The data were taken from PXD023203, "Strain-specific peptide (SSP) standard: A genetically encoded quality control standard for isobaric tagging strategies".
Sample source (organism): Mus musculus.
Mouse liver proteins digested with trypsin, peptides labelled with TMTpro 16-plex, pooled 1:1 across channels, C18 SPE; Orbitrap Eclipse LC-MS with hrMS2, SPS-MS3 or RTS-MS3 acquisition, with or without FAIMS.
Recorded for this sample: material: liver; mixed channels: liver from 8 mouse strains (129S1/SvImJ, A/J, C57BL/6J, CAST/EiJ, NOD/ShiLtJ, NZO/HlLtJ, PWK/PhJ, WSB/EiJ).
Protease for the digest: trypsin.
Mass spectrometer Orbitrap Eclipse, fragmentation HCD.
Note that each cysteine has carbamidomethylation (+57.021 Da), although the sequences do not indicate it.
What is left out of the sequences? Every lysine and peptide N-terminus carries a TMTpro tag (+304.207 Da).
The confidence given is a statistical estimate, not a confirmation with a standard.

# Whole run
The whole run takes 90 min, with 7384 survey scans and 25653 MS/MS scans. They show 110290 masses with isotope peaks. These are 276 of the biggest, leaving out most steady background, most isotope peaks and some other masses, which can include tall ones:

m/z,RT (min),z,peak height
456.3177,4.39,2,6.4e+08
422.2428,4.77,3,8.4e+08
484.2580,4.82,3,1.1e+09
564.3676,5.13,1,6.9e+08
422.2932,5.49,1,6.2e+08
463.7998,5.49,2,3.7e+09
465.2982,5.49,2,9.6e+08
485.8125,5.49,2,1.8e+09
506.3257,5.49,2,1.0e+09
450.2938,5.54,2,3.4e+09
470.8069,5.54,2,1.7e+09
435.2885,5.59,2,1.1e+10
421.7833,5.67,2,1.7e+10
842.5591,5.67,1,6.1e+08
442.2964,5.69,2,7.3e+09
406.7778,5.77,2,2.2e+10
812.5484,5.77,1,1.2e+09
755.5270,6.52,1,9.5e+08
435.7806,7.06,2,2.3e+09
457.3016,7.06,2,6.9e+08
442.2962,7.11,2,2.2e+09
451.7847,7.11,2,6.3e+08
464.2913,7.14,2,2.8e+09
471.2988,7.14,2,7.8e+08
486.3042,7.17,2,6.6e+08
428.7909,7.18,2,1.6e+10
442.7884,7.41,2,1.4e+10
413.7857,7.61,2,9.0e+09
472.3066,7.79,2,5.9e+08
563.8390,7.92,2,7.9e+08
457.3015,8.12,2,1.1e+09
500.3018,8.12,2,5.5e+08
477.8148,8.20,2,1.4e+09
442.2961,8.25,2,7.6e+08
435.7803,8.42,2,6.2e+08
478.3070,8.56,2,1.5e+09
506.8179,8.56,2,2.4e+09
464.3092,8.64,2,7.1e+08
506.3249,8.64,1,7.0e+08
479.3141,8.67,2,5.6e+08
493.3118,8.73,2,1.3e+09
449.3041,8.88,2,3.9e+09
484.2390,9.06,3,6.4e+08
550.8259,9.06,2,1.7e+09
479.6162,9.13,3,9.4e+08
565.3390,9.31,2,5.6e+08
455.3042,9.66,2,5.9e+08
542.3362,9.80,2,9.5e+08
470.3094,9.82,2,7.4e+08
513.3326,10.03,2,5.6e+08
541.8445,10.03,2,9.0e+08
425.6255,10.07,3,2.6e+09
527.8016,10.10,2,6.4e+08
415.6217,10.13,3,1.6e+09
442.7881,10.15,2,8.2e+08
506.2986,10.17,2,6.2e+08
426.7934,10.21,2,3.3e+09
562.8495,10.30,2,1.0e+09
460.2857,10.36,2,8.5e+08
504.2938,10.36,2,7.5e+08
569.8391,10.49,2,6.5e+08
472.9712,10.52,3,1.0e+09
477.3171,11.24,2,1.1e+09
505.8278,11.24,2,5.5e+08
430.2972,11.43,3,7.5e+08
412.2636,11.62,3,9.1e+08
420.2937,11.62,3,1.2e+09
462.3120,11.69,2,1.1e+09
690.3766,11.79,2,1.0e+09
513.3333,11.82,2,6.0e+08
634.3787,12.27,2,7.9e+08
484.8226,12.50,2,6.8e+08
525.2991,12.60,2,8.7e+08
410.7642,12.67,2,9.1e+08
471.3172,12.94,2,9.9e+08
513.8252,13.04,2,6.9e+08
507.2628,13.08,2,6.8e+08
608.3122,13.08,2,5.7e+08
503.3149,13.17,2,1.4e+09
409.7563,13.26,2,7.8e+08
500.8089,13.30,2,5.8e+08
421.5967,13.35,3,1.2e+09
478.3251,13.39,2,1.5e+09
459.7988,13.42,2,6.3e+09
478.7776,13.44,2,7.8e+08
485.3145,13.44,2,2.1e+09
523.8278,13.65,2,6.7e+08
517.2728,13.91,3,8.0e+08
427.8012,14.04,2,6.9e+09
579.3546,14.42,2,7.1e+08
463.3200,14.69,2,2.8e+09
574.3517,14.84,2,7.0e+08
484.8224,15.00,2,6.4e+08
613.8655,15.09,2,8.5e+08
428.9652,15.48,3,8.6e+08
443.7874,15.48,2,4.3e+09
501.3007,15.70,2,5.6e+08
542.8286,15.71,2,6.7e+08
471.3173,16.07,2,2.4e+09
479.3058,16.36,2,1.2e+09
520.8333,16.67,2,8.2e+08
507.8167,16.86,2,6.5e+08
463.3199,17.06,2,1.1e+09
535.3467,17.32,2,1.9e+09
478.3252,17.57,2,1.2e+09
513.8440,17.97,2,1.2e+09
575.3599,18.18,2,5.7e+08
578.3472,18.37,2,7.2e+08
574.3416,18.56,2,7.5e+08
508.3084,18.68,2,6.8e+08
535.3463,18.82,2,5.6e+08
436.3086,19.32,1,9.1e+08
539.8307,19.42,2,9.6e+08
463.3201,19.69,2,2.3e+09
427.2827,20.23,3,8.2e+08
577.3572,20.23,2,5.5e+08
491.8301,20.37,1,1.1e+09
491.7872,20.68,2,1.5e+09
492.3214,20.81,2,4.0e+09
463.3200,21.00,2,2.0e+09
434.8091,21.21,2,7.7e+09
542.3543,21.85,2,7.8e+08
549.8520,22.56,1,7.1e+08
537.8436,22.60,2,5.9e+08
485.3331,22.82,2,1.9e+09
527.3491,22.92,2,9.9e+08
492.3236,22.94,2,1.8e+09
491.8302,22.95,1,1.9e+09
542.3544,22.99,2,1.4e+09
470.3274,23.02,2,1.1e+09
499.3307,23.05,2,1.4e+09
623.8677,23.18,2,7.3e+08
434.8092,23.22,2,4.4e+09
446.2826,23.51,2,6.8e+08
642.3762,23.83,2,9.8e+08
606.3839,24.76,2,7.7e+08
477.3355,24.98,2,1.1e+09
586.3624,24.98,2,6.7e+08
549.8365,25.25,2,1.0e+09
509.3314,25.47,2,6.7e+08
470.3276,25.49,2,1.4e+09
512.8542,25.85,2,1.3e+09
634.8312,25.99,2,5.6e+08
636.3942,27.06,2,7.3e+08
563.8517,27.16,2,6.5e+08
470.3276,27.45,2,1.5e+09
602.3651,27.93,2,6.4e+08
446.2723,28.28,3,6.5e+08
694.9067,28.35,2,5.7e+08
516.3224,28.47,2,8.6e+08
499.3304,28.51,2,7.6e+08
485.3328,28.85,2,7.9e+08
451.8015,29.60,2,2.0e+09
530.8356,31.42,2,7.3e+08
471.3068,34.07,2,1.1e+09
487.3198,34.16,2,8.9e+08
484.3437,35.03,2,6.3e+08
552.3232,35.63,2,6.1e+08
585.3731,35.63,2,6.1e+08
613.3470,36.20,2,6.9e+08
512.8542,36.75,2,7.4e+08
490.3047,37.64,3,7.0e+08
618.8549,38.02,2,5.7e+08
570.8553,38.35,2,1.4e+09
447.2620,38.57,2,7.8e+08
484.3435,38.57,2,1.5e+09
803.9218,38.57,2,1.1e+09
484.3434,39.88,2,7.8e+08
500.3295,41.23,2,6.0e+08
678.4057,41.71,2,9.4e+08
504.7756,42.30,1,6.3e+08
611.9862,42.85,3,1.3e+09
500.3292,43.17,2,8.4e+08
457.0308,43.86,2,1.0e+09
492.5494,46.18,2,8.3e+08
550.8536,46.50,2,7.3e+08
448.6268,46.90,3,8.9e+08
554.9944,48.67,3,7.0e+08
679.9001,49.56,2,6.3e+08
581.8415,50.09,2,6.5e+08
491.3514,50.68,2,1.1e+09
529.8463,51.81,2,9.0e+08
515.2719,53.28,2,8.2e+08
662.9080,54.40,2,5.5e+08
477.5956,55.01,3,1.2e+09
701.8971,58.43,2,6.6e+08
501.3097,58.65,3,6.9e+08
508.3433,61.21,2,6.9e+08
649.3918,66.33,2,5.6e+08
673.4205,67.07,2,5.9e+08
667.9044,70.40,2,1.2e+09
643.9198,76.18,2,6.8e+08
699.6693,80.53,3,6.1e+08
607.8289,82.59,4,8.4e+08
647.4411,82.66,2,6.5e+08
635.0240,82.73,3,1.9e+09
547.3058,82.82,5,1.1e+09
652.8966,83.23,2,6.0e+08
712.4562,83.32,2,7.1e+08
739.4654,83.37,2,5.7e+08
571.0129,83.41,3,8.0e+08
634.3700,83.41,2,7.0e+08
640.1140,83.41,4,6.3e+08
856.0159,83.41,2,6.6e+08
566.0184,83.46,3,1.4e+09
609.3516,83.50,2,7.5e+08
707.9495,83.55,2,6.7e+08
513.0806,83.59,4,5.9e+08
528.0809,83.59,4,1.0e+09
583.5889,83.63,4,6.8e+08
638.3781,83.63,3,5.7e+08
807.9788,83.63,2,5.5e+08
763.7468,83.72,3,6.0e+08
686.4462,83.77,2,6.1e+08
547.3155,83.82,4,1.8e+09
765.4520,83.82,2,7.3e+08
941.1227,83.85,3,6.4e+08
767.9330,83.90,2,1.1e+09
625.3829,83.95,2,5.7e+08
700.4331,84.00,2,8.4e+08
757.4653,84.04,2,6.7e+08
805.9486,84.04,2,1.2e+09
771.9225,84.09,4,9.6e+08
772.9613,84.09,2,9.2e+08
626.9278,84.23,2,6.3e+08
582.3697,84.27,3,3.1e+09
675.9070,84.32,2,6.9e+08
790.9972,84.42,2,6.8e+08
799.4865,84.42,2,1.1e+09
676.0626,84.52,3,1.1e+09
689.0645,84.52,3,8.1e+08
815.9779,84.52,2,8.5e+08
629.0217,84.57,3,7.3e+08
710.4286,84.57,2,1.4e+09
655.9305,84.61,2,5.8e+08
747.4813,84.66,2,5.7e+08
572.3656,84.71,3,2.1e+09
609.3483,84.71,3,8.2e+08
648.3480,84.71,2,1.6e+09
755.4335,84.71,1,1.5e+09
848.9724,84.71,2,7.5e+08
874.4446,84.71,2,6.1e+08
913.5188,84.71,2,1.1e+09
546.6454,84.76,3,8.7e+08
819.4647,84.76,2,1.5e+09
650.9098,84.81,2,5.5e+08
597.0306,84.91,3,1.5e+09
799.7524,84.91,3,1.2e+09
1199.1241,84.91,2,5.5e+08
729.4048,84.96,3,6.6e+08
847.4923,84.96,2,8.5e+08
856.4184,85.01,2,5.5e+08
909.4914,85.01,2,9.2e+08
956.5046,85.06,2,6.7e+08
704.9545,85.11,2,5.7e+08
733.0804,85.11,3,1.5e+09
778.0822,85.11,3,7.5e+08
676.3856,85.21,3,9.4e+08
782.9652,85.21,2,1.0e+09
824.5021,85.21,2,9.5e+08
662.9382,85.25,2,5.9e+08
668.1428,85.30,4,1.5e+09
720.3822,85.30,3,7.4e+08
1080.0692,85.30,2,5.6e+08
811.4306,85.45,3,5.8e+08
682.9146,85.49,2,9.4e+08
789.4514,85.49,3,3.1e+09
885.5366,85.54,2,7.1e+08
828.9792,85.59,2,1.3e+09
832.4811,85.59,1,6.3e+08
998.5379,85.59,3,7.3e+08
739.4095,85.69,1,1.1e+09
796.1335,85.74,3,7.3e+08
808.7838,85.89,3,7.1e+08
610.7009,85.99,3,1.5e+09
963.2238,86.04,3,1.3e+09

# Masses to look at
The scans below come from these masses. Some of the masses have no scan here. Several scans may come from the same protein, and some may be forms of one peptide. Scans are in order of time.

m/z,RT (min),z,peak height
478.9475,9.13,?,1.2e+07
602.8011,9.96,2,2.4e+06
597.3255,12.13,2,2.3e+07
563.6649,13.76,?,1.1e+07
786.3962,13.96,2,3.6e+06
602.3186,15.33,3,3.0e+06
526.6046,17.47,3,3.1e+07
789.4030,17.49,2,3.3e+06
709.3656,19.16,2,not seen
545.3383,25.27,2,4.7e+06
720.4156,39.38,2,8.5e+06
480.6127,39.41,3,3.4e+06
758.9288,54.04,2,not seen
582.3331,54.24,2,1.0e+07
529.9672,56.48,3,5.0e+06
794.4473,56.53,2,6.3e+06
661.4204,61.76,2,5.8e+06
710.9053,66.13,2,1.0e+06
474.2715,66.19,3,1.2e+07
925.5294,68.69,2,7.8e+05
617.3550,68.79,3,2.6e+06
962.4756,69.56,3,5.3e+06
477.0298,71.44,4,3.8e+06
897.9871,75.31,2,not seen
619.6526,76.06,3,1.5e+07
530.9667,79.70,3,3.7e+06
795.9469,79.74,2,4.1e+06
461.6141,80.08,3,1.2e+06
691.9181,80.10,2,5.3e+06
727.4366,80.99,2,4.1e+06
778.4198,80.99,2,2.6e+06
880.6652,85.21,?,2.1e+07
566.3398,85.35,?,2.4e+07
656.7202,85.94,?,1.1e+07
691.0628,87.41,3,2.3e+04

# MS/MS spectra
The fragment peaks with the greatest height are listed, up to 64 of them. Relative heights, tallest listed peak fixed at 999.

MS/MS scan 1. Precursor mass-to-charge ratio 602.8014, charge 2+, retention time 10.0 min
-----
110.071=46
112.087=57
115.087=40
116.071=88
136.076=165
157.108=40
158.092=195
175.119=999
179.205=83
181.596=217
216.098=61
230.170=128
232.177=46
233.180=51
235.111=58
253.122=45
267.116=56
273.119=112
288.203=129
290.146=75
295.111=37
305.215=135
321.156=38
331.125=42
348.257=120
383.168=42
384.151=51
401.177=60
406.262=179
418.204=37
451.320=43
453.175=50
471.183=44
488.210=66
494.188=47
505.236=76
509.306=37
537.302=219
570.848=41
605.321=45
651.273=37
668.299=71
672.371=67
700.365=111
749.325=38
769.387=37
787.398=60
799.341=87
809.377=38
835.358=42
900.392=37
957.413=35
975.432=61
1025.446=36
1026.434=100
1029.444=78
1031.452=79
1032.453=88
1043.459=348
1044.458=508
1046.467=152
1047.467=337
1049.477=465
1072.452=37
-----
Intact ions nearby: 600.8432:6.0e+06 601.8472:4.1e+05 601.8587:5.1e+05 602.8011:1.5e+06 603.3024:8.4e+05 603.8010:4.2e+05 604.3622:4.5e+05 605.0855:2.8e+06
Peak annotations: y1 +R (175.12), y2 +D (290.15), y3 +Q (418.20), y4 +S (505.24), y4^2 (253.12), y5 +Y (668.30), y6 +M (799.34), b1 +T (406.26), b2 +M (537.30), b3 +Y (700.37), b4 +S (787.40), y1-H2O (157.11), y1-NH3 (158.09), y2-NH3 (273.12), y3-NH3 (401.18), y4-NH3 (488.21), y5-NH3 (651.27), b4-H2O (769.39), a2 (509.31), a3 (672.37), internal SQD (331.13), internal YSQD (494.19), immonium R-NH3 (112.09), immonium Y (136.08), intact tag (305.22)
Suggested sequence: TMYSQDR
Confidence: 0.99
Also possible: none

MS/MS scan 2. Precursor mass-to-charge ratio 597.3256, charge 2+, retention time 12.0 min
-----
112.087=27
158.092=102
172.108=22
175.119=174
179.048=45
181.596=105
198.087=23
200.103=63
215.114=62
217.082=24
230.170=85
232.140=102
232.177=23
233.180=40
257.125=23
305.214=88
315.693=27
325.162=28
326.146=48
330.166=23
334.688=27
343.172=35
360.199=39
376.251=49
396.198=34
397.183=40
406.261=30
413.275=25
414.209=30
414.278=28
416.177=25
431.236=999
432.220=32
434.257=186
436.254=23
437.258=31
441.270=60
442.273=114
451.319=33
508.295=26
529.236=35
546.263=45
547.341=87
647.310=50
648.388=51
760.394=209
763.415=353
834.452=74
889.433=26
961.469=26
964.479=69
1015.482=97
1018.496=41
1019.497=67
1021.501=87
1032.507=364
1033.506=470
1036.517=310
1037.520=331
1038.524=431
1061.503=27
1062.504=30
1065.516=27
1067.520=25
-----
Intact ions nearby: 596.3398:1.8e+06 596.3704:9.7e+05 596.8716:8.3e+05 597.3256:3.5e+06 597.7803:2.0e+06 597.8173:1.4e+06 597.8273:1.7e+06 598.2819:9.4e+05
Peak annotations: y1 +R (175.12), y2 +G (232.14), y3 +Q (360.20), y4 +A (431.24), y5 +D (546.26), y6 +T (647.31), y7 +L (760.39), b1 +E (434.26), b2 +L (547.34), b3 +T (648.39), b4 +D (763.42), b5 +A (834.45), y1-NH3 (158.09), y2-NH3 (215.11), y3-NH3 (343.17), y4-NH3 (414.21), y5-NH3 (529.24), a1 (406.26), internal AQ-CO (172.11), internal AQ (200.10), internal TD (217.08), internal AQG (257.13), internal LTD (330.17), internal TDAQ (416.18), immonium R-NH3 (112.09), intact tag (305.21)
Suggested sequence: ELTDAQGR
Confidence: 0.99
Also possible: none

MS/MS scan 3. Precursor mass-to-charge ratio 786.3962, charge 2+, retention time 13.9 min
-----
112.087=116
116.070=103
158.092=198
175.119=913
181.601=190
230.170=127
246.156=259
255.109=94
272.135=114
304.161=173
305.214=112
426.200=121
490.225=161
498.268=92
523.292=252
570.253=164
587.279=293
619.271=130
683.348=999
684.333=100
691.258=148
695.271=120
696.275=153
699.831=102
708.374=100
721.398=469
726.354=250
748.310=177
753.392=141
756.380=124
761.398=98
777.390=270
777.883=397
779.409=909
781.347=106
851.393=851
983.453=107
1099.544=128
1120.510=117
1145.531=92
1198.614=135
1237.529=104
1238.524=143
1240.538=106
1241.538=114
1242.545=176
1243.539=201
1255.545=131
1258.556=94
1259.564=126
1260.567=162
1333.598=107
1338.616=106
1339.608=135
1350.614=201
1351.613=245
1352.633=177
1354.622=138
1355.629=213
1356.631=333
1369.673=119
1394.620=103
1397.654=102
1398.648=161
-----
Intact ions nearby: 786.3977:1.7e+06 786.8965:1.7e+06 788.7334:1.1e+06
Peak annotations: no assignments
Suggested sequence: no peptide assigned

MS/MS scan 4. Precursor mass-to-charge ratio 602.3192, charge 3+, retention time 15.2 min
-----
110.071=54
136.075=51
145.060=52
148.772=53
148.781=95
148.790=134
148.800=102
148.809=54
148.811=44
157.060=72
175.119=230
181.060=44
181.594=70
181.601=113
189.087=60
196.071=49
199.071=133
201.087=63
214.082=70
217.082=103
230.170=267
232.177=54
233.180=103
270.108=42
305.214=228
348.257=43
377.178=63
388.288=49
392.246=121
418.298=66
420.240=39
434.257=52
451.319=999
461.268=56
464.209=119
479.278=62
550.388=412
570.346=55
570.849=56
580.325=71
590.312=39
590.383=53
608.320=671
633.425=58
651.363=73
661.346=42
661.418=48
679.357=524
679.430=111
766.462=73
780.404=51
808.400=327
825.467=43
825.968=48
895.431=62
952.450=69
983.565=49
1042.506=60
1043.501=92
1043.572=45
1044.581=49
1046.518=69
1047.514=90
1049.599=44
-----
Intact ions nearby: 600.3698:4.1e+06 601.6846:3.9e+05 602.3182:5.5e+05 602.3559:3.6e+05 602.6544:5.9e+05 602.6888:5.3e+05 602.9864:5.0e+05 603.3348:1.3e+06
Peak annotations: y1 +K (451.32), y2 +V (550.39), y3 +E (679.43), y4 +S (766.46), b1 +S (392.25), b2 +S (479.28), b3 +E (608.32), b4 +A (679.36), b5 +E (808.40), b6 +S (895.43), b7 +G (952.45), y3-H2O (661.42), b2-H2O (461.27), b3-H2O (590.31), b4-H2O (661.35), a3 (580.33), a4 (651.36), a5 (780.40), internal SG (145.06), internal SE-CO (189.09), internal SE-H2O (199.07), internal EA (201.09), internal SE (217.08), intact tag (305.21)
Suggested sequence: SSEAESGSSEVK
Confidence: 0.99
Also possible: none

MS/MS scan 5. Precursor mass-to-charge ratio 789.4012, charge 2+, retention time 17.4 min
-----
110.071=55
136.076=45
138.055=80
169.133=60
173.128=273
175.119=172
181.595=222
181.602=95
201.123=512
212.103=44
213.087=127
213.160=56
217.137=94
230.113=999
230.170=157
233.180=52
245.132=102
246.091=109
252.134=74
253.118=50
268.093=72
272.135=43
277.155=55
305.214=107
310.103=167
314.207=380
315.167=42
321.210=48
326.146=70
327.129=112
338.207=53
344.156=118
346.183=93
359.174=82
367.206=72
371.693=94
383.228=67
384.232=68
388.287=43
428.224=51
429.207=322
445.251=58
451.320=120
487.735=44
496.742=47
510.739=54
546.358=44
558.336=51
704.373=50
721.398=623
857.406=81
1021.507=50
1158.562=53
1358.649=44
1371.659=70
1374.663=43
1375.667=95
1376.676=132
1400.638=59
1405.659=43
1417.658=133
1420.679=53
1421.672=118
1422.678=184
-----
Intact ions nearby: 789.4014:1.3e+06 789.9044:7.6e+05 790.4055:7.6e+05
Peak annotations: y1 +R (175.12), y3 +GN (346.18), y4 +V (445.25), y5 +L (558.34), y6 +Y (721.40), y9 +GQD (1021.51), y10 +H (1158.56), b5 (857.41), b5^2 (429.21), b6^2 +Y (510.74), y2-NH3 (272.14), y4-NH3 (428.22), y6-NH3 (704.37), immonium H (110.07), immonium Y (136.08), intact tag (305.21)
Suggested sequence: S[+27.9949]HGQDYLVGNR
Confidence: 0.90
Also possible: none

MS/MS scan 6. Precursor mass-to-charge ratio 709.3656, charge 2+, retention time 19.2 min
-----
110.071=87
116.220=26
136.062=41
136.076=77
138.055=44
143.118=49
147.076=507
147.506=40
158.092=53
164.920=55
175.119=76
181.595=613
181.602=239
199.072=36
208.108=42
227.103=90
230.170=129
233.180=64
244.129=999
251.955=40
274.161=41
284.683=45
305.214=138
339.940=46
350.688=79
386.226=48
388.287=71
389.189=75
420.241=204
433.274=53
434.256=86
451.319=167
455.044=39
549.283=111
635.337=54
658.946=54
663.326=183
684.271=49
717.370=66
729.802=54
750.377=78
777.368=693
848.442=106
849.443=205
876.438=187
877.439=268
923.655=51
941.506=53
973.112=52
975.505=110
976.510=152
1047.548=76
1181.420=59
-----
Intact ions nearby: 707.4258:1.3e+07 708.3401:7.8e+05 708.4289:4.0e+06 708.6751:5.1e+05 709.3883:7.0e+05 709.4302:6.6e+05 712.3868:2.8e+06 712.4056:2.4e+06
Peak annotations: y1 +Q (147.08), y2 +P (244.13), b1 +D (420.24), b2 +E (549.28), b3 +N (663.33), b4 +N (777.37), b5 +V (876.44), b6 +V (975.51), y2-NH3 (227.10), a3 (635.34), a5 (848.44), intact tag (305.21)
Suggested sequence: DENNVVAQPQ
Confidence: 0.99
Also possible: none

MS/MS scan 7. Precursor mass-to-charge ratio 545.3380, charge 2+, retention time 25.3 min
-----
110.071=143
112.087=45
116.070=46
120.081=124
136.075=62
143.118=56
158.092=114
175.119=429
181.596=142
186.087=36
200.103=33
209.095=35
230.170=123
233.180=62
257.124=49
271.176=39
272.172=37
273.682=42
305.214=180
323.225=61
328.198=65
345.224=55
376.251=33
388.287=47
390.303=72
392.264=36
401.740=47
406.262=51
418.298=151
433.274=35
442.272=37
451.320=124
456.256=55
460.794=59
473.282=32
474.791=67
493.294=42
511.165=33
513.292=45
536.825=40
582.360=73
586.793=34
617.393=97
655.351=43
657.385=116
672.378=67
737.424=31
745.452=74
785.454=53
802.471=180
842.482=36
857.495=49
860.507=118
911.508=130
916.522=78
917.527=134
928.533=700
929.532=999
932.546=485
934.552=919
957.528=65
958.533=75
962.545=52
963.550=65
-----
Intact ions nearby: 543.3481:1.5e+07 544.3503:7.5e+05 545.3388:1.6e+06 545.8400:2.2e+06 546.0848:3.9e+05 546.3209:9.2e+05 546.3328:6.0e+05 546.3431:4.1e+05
Peak annotations: y1 +R (175.12), y3 +GI (345.22), y4 +Q (473.28), y6 +QA (672.38), b1 +L (418.30), b3 +QA (617.39), b4 +Q (745.45), b5 +G (802.47), y1-NH3 (158.09), y2-NH3 (271.18), y3-NH3 (328.20), y4-NH3 (456.26), y6-NH3 (655.35), b5-NH3 (785.45), a1 (390.30), parent-NH3^2 (536.83), internal AQG (257.12), immonium R-NH3 (112.09), intact tag (305.21)
Suggested sequence: LQAQGIR
Confidence: 0.95
Also possible: none

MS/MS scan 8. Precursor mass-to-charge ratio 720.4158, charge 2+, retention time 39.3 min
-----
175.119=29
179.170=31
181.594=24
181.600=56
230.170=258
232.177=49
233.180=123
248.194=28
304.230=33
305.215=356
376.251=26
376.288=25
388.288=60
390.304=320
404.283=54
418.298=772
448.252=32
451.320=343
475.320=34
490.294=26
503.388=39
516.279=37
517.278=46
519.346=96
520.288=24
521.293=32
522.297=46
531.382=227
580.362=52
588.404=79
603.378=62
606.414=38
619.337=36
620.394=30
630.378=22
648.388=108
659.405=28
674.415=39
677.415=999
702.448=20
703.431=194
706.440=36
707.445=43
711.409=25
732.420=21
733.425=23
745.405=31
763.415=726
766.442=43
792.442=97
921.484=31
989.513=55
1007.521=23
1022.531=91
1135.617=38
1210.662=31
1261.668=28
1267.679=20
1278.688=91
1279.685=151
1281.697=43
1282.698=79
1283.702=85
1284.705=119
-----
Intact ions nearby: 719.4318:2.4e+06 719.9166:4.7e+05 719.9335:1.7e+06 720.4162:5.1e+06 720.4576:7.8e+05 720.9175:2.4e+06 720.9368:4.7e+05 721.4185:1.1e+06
Peak annotations: y1 +K (451.32), y2 +E (580.36), y3 +P (677.42), y4 +D (792.44), y5 +E (921.48), y6 +T (1022.53), b1 +L (418.30), b2 +T (519.35), b3 +E (648.39), b4 +D (763.42), b6 +PE (989.51), y3-H2O (659.41), b3-H2O (630.38), b4-H2O (745.41), a1 (390.30), a3 (620.39), parent-H2O^2 (711.41), intact tag (305.22)
Suggested sequence: LTEDPEK
Confidence: 0.99
Also possible: none

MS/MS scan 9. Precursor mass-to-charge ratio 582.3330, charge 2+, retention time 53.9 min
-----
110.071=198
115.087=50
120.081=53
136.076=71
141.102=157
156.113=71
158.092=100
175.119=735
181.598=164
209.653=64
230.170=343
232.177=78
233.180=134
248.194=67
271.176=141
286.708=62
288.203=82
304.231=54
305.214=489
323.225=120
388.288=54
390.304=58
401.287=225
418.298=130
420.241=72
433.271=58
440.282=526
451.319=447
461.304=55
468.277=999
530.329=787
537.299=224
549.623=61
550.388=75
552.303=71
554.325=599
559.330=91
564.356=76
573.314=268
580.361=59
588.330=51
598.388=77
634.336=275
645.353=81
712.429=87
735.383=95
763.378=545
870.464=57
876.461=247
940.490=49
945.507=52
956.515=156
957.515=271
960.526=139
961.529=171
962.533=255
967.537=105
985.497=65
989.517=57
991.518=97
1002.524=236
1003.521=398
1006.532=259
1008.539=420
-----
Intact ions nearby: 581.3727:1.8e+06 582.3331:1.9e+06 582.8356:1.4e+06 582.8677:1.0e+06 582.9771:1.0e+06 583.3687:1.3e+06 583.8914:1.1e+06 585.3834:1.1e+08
Peak annotations: y1 +R (175.12), y2 +I (288.20), y3 +I (401.29), y4 +E (530.33), y5 +D (645.35), b1 +S[+27.9949] (420.24), b3 +VD (634.34), b4 +E (763.38), b5 +I (876.46), y1-NH3 (158.09), y2-NH3 (271.18), a4 (735.38), intact tag (305.21)
Suggested sequence: S[+27.9949]VDEIIR
Confidence: 0.90
Also possible: none

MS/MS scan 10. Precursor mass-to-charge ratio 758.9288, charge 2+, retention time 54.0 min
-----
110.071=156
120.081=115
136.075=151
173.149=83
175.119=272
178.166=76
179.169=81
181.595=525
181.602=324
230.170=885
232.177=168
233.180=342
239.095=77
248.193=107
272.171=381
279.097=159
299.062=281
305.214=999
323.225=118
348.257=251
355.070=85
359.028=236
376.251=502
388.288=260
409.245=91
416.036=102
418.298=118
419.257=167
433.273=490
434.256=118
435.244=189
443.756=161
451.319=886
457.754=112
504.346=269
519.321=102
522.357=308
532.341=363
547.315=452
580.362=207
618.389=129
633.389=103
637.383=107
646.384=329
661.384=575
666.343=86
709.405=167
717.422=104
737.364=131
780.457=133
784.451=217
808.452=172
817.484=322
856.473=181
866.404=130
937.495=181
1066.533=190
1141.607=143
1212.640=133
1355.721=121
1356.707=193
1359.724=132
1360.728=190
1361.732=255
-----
Peak annotations: y1 +K (451.32), y2 +E (580.36), y3 +E (709.41), y4 +F (856.47), y7 +GVE (1141.61), b1 +A (376.25), b2 +G (433.27), b3 +V (532.34), b4 +E (661.38), b5 +F (808.45), b6 +E (937.50), b7 +E (1066.53), a1 (348.26), a3 (504.35), a4 (633.39), a5 (780.46), immonium F (120.08), intact tag (305.21)
Suggested sequence: AGVEFEEK
Confidence: 0.99
Also possible: none

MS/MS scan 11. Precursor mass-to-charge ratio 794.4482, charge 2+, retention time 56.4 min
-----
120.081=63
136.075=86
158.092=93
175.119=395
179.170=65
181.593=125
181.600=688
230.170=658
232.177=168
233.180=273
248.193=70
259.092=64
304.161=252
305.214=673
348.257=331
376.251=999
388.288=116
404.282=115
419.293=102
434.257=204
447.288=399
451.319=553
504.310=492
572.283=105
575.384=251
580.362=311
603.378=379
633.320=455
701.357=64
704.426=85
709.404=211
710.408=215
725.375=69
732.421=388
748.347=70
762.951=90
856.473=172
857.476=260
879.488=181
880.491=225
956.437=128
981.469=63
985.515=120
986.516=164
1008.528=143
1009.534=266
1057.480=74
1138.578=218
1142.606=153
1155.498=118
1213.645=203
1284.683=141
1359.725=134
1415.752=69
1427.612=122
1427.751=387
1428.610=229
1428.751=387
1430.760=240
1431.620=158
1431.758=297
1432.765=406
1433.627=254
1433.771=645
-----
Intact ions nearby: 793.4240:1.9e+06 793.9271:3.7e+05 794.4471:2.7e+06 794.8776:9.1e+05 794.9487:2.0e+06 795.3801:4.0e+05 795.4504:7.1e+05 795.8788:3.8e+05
Against scan 10, this peptide measures about 71.04 Da heavier. The peaks in common include scan 10's b1, y1, y2, y3 and y4. Shifted by that mass: that scan's b2 to 504.31 (b3 here), b3 to 603.38 (b4 here), b4 to 732.42 (b5 here), b5 to 879.49 (b6 here), b6 to 1008.53 (b7 here).
Peak annotations: y1 +K (451.32), y2 +E (580.36), y3 +E (709.40), y4 +F (856.47), y5 +E (985.52), b1 +A (376.25), b2 +A (447.29), b3 +G (504.31), b4 +V (603.38), b5 +E (732.42), b6 +F (879.49), b7 +E (1008.53), a1 (348.26), a2 (419.29), a4 (575.38), a5 (704.43), immonium F (120.08), intact tag (305.21)
Suggested sequence: AAGVEFEEK
Confidence: 0.99
Also possible: none

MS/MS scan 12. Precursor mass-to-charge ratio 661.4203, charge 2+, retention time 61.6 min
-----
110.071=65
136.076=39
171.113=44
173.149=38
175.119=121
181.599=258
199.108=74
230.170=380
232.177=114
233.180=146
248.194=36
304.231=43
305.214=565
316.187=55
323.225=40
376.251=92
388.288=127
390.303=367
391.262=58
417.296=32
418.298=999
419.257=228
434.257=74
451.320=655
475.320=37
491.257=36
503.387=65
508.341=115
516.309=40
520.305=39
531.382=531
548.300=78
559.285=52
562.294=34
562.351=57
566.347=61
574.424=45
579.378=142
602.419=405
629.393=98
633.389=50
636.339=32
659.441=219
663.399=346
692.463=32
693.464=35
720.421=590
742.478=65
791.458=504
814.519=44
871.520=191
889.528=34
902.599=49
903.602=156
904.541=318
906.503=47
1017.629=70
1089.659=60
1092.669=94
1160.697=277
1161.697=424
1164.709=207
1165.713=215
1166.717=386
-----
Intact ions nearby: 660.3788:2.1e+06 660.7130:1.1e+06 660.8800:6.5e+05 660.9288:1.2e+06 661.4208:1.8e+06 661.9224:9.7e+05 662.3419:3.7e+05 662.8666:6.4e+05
Peak annotations: y1 +K (451.32), y2 +D (566.35), y3 +P (663.40), y4 +G (720.42), y5 +A (791.46), y6 +I (904.54), b1 +L (418.30), b2 +I (531.38), b3 +A (602.42), b4 +G (659.44), b6 +PD (871.52), a1 (390.30), a2 (503.39), a3 (574.42), intact tag (305.21)
Suggested sequence: LIAGPDK
Confidence: 0.95
Also possible: LLAGPDK 0.05
Leucine and isoleucine cannot be told apart here.

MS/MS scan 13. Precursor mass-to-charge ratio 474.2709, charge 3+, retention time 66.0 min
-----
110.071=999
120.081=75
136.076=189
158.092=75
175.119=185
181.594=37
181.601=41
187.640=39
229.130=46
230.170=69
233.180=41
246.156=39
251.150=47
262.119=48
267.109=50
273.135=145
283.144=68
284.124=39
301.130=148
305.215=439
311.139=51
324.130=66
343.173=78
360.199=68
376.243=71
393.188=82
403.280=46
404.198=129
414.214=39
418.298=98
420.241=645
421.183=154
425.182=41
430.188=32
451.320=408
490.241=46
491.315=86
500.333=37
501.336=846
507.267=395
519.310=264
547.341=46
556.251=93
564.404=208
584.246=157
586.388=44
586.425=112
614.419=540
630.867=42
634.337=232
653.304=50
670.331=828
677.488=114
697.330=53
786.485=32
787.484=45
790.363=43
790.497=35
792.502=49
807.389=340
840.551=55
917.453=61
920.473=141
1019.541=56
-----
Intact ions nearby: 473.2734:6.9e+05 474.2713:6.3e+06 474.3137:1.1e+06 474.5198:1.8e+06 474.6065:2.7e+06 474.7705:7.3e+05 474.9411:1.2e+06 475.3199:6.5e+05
Peak annotations: y1 +R (175.12), y2 +A (246.16), y3 +N (360.20), y4 +F (507.27), y5 +Y (670.33), y6 +H (807.39), y6^2 (404.20), y7 +L (920.47), y8 +V (1019.54), b2 +PV (501.34), b3 +L (614.42), b4^2 +H (376.24), y1-NH3 (158.09), y2-NH3 (229.13), y3-NH3 (343.17), y4-NH3 (490.24), y5-NH3 (653.30), y6-NH3 (790.36), a3 (586.43), internal LH (251.15), internal FN (262.12), internal HY-CO (273.14), internal YF-CO (283.14), internal HY (301.13), internal YF (311.14), internal LHY (414.21), internal YFN (425.18), immonium H (110.07), immonium F (120.08), immonium Y (136.08), intact tag (305.22)
Suggested sequence: PVLHYFNAR
Confidence: 0.99
Also possible: none

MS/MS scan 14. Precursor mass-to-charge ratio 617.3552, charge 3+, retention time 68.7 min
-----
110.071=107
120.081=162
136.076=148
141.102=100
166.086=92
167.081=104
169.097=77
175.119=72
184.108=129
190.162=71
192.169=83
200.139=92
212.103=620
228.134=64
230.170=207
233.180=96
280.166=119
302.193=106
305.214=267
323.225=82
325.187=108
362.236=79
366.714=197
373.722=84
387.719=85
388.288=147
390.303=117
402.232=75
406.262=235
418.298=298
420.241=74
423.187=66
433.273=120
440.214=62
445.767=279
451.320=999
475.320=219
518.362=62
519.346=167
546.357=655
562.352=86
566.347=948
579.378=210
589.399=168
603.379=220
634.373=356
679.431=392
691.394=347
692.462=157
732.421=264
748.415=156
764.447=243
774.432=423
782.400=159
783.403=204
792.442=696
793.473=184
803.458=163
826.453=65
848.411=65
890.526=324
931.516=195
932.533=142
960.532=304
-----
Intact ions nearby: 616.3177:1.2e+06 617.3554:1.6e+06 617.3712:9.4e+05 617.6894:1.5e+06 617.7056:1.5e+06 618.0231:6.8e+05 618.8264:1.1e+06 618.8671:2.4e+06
Peak annotations: y1 +K (451.32), y2 +D (566.35), y3 +I (679.43), y4 +N (793.47), y5 +P (890.53), y5^2 (445.77), b1 +T (406.26), b2 +L (519.35), b3 +D (634.37), b4 +G (691.39), b5 +T (792.44), b7 +PA (960.53), b5-H2O (774.43), a5 (764.45), a7 (932.53), internal PA-CO (141.10), internal PA (169.10), internal PN-CO (184.11), internal NI-CO (200.14), internal PN (212.10), internal NI (228.13), internal PNI (325.19), internal PNID (440.21), intact tag (305.21)
Suggested sequence: TLDGTPAPNIDK
Confidence: 0.99
Also possible: none

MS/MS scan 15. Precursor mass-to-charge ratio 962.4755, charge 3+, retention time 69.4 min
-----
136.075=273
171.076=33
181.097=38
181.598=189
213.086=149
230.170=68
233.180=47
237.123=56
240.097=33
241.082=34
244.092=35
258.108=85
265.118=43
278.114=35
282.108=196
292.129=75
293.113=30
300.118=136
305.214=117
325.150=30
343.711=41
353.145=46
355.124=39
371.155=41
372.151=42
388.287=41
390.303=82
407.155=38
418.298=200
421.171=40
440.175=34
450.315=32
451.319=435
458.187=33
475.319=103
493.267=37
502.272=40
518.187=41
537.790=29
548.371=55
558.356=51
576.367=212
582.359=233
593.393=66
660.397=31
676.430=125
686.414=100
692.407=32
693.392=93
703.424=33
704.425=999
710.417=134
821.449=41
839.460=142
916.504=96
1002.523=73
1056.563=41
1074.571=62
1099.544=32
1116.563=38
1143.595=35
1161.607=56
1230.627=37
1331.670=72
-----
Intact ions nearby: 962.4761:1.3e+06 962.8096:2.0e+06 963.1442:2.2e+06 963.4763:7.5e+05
Peak annotations: y1 +K (451.32), y2 +M (582.36), y3 +Q (710.42), y4 +E (839.46), y5 +Y (1002.52), y6 +N (1116.56), b1 +L (418.30), b2 +G (475.32), b3 +T (576.37), b4 +Q (704.43), b6 +PD (916.50), b8 +SA (1074.57), b9 +S (1161.61), y3-H2O (692.41), y3-NH3 (693.39), y4-H2O (821.45), y6-NH3 (1099.54), b3-H2O (558.36), b4-H2O (686.41), b8-H2O (1056.56), b9-H2O (1143.60), b10-H2O (1230.63), b11-H2O (1331.67), a1 (390.30), a3 (548.37), a4 (676.43), internal PD (213.09), internal TY-CO (237.12), internal QE-H2O (240.10), internal EN (244.09), internal QE (258.11), internal TY (265.12), internal NY (278.11), internal PDS-H2O (282.11), internal YQ (292.13), internal YE (293.11), internal PDS (300.12), internal PDSA (371.16), internal QEN (372.15), internal ENY (407.16), internal YQE (421.17), internal PDSAS (458.19), immonium Y (136.08), intact tag (305.21)
Suggested sequence: LGTQPDSASSTYQENYEQMK
Confidence: 0.99
Also possible: none

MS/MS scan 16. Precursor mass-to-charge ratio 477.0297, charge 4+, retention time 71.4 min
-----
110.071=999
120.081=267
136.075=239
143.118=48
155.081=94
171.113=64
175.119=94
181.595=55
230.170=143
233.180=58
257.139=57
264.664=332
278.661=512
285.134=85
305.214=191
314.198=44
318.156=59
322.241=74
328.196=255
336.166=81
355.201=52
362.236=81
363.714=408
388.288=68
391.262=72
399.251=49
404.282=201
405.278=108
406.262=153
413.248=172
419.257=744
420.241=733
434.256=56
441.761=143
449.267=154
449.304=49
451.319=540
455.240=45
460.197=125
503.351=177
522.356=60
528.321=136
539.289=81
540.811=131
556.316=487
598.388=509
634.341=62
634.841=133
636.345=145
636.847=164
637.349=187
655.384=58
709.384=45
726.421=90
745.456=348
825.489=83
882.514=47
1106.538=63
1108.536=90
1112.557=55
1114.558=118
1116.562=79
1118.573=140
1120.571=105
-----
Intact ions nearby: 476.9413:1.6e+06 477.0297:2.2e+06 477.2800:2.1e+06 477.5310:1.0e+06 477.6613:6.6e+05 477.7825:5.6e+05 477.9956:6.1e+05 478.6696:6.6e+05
Peak annotations: y1 +K (451.32), y2 +F (598.39), y3 +F (745.46), y4 +H (882.51), y4^2 (441.76), y6^2 +PT (540.81), b1 +N (419.26), b2 +H (556.32), b2^2 (278.66), b3 +V (655.38), b3^2 (328.20), b4 +A (726.42), b4^2 (363.71), b5 +V (825.49), b5^2 (413.25), b2-NH3 (539.29), b4-NH3^2 (355.20), a1 (391.26), a2 (528.32), internal VA-CO (143.12), internal VA (171.11), internal HF-CO (257.14), internal HF (285.13), internal PTH-H2O (318.16), internal PTH (336.17), immonium H (110.07), immonium F (120.08), intact tag (305.21)
Suggested sequence: NHVAVPTHFFK
Confidence: 0.99
Also possible: none

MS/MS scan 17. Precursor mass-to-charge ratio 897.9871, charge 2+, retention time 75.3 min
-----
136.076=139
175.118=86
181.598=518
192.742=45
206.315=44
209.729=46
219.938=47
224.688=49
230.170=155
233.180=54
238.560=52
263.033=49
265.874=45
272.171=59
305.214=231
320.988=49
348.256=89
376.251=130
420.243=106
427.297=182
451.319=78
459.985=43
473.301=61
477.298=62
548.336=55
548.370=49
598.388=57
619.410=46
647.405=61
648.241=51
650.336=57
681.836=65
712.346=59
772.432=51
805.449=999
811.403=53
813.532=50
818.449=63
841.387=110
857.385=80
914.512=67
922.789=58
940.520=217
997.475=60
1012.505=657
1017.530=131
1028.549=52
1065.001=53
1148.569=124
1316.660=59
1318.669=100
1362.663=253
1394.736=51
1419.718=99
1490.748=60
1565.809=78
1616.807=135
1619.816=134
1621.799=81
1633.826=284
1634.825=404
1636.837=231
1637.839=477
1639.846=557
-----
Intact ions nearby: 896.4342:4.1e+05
Peak annotations: y1 +K (451.32), y2 +F (598.39), y6 (1017.53), y7 +M (1148.57), y9 +AV (1318.67), y10 +T (1419.72), b1 +A (376.25), b2 +T (477.30), b3 +A (548.34), b4 +V (647.41), b7 +MPD[+21.9819] (1012.51), a1 (348.26), a4 (619.41), intact tag (305.21)
Suggested sequence: ATAVMPDGQFK with a sodium ion in place of a proton (+21.982 Da); the site is not settled
Confidence: 0.90
Also possible: none

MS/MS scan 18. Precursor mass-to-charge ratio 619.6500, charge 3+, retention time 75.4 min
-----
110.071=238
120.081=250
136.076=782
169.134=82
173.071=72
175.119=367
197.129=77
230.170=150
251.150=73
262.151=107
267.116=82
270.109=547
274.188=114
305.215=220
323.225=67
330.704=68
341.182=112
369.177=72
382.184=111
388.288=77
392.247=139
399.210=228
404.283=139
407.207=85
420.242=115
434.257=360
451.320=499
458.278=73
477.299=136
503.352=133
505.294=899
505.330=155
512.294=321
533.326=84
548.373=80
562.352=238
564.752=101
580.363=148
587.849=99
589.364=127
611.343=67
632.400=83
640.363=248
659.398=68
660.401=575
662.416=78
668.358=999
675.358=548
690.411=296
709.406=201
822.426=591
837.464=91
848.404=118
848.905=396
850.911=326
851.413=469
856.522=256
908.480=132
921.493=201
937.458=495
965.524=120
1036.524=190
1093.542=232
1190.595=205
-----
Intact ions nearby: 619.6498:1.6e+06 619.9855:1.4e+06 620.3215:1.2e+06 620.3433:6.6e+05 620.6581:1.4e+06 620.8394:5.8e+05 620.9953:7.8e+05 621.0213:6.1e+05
Peak annotations: no assignments
Suggested sequence: unidentified

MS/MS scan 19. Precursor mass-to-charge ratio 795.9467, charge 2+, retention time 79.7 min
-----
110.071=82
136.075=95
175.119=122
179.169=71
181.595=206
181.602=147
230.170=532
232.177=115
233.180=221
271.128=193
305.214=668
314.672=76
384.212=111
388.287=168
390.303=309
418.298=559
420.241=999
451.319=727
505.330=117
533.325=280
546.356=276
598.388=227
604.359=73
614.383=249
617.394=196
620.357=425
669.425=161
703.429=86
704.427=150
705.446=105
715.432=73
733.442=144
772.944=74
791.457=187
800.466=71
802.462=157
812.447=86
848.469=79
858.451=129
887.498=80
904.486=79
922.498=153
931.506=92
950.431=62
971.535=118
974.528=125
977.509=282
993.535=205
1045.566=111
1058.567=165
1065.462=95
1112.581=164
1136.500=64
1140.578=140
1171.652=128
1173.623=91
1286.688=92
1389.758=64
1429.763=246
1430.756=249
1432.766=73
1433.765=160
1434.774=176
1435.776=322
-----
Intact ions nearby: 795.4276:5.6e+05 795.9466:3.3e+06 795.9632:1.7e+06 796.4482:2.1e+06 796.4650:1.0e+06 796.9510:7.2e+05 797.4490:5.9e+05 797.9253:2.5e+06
Peak annotations: y1 +K (451.32), y2 +Y (614.38), y4 +S[+27.9949]E (858.45), y5 +L (971.54), y6 +S (1058.57), y7 +I (1171.65), b1 +D (420.24), b2 +I (533.33), b3 +S (620.36), b4 +L (733.44), b5 +S[+27.9949] (848.47), b6 +E (977.51), b7 +Y (1140.58), b4-H2O (715.43), a2 (505.33), a4 (705.45), a7 (1112.58), immonium Y (136.08), intact tag (305.21)
Suggested sequence: DISLS[+27.9949]EYK
Confidence: 0.90
Also possible: none

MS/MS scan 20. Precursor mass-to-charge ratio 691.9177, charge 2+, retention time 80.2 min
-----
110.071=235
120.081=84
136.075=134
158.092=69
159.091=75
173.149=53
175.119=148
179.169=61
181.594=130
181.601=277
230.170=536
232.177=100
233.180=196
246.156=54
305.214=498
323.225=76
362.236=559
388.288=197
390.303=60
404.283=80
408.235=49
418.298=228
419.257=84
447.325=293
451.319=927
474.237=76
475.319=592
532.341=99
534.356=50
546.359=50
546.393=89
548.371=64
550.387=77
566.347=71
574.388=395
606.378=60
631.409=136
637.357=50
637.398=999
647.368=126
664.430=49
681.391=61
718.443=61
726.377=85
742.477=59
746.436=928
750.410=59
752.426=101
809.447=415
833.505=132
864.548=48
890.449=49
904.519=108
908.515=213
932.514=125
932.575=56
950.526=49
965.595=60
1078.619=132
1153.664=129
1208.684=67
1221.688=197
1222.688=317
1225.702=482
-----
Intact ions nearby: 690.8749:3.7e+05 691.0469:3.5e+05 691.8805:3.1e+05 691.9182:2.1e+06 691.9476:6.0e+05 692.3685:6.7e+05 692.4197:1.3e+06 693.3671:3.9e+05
Peak annotations: y1 +K (451.32), y2 +W (637.40), y3 +D (752.43), y4 +G (809.45), y5 +V (908.52), b1 +G (362.24), b2 +I (475.32), b3 +V (574.39), b4 +G (631.41), b5 +D (746.44), b6 +W (932.51), a2 (447.33), a3 (546.39), a5 (718.44), a6 (904.52), immonium W (159.09), intact tag (305.21)
Suggested sequence: GIVGDWK
Confidence: 0.99
Also possible: none
Apparently also in the isolation window: LTSLNVK [z=2] - y2 (550.39), b3 (606.38), y3 (664.43), b5 (833.51), y5 (864.55), b6 (932.58), y6 (965.60)

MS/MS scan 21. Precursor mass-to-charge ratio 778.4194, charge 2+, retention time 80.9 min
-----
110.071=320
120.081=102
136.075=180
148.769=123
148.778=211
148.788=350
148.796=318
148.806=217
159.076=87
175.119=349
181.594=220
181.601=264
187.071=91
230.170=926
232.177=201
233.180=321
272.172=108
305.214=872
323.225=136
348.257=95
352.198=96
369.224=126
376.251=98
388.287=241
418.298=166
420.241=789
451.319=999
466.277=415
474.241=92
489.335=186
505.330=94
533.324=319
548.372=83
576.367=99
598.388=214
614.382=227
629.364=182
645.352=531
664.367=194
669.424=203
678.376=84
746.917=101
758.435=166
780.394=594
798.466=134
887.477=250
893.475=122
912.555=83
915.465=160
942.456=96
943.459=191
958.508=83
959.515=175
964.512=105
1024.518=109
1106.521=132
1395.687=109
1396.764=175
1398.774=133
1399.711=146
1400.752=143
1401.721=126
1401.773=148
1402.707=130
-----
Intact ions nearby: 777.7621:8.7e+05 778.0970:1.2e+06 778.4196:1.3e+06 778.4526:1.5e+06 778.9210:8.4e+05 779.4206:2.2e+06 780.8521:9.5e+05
Peak annotations: y1 +K (451.32), y2 +Y (614.38), b1 +D (420.24), b2 +I (533.32), b3 +M (664.37), b5 +DY (942.46), a2 (505.33), immonium Y (136.08), intact tag (305.21)
Suggested sequence: DIMDYYK
Confidence: 0.90
Also possible: none

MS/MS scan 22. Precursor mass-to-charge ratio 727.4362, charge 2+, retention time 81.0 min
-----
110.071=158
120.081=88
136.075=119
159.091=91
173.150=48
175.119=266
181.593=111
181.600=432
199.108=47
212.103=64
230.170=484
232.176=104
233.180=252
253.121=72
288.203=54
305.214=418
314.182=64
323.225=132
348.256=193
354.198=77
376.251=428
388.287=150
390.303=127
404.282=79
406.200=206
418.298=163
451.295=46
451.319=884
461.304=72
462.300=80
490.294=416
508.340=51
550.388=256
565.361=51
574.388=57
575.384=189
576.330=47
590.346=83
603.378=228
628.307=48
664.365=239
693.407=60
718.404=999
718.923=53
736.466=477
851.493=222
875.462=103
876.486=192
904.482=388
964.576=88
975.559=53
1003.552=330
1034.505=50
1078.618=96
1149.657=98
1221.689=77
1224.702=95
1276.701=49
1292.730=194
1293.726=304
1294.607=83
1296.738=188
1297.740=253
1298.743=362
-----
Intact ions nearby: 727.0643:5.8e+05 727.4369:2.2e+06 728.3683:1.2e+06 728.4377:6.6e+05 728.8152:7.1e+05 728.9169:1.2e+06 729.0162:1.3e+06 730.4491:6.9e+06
Peak annotations: y1 +K (451.32), y2 +V (550.39), y3 +W (736.47), y4 +D (851.49), y5 +I (964.58), y6 +N (1078.62), b1 +A (376.25), b2 +N (490.29), b3 +I (603.38), b4 +D (718.40), b5 +W (904.48), b6 +V (1003.55), a1 (348.26), a2 (462.30), a3 (575.38), a5 (876.49), a6 (975.56), parent-NH3^2 (718.92), immonium W (159.09), intact tag (305.21)
Suggested sequence: ANIDWVK
Confidence: 0.99
Also possible: none

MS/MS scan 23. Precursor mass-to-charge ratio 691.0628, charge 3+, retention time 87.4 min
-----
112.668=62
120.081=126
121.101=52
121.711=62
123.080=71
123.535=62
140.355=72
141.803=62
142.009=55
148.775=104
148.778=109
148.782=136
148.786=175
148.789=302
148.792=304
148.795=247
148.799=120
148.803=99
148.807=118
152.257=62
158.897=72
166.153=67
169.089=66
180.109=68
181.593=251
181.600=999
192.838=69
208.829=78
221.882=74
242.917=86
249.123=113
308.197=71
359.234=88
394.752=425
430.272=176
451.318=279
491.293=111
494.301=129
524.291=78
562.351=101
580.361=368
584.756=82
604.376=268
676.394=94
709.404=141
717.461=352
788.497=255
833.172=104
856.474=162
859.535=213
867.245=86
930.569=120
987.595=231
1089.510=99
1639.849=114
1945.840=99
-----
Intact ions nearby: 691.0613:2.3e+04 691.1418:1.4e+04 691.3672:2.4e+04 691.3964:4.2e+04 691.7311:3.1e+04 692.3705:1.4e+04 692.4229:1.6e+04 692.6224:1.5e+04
Relative to scan 11, this peptide measures about 483.28 Da heavier. The peaks in common include that scan's y1, y2, y3 and y4. Shifted by that mass: scan 11's b1 to 859.54 (b5 here), b2 to 930.57 (b6 here), b3 to 987.60 (b7 here).
Peak annotations: y1 +K (451.32), y2 +E (580.36), y3 +E (709.40), y4 +F (856.47), b1 +W (491.29), b2 +L (604.38), b3 +L (717.46), b4 +A (788.50), b5 +A (859.54), b6 +A (930.57), b7 +G (987.60), y2-H2O (562.35), immonium F (120.08)
Suggested sequence: WLLAAAGVEFEEK
Confidence: 0.99
Also possible: none

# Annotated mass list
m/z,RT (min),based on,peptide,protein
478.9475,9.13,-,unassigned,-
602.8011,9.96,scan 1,TMYSQDR,Mrps22
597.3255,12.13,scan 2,ELTDAQGR,Echdc3
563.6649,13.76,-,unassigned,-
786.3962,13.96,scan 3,unassigned,-
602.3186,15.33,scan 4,SSEAESGSSEVK,Mrps22
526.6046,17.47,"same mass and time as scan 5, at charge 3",S[+27.9949]HGQDYLVGNR,Gsta1 (or a close relative)
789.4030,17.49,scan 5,S[+27.9949]HGQDYLVGNR,Gsta1 (or a close relative)
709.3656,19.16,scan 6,DENNVVAQPQ,Azgp1
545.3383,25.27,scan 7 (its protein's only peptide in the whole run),LQAQGIR,Umps (rests on one peptide)
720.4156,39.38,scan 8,LTEDPEK,Naprt
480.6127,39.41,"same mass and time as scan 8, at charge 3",LTEDPEK,Naprt
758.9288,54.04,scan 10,AGVEFEEK,Gsta1 (or a close relative)
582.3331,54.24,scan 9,S[+27.9949]VDEIIR,Prdx1
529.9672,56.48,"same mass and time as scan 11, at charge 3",AAGVEFEEK,Gsta1 (or a close relative)
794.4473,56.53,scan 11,AAGVEFEEK,Gsta1 (or a close relative)
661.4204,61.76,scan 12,LIAGPDK,Naprt (or a close relative)
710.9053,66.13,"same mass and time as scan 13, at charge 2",PVLHYFNAR,Gsta1 (or a close relative)
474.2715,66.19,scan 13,PVLHYFNAR,Gsta1 (or a close relative)
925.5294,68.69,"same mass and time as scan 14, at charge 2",TLDGTPAPNIDK,Anpep
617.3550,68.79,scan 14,TLDGTPAPNIDK,Anpep
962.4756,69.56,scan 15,LGTQPDSASSTYQENYEQMK,Mccc2
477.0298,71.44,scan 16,NHVAVPTHFFK,Endog
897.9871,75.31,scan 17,"ATAVMPDGQFK plus a sodium ion in place of a proton (+21.982 Da), site not determined",Prdx1
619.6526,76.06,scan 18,unassigned,-
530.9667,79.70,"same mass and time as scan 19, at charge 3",DISLS[+27.9949]EYK,Prdx1
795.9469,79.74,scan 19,DISLS[+27.9949]EYK,Prdx1
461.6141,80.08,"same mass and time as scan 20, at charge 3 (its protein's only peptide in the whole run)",GIVGDWK,Sult3a2 (rests on one peptide)
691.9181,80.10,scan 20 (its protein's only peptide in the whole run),GIVGDWK,Sult3a2 (rests on one peptide)
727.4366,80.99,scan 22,ANIDWVK,Anpep
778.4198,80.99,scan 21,DIMDYYK,Azgp1
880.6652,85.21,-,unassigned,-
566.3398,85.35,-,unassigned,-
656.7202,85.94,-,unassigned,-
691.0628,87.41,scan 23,WLLAAAGVEFEEK,Gsta1 (or a close relative)

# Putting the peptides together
- Scans 1 and 4: 2 peptides of Small ribosomal subunit protein mS22 (Mrps22, Q9CXW2). These scans cover residues 54-65 and 216-222 of its 359 residues.
- Scans 5, 10, 11, 13 and 23: 5 peptides of Glutathione S-transferase A1 (Gsta1, P13745). These scans cover residues 5-13, 21-33 and 142-152 of its 223 residues. Each could also come from a close relative.
- Scans 6 and 21: 2 peptides of Zinc-alpha-2-glycoprotein (Azgp1, Q64726). These scans cover residues 98-104 and 298-307 of its 307 residues.
- Scans 8 and 12: 2 peptides of Nicotinate phosphoribosyltransferase (Naprt, Q8CC86). These scans cover residues 157-163 and 408-414 of its 538 residues. 1 of the peptides could also come from a close relative.
- Scans 9, 17 and 19: 3 peptides of Peroxiredoxin-1 (Prdx1, P35700). These scans cover residues 17-35 and 152-158 of its 199 residues.
- Scans 14 and 22: 2 peptides of Aminopeptidase N (Anpep, P97449). These scans cover residues 141-152 and 945-951 of its 966 residues.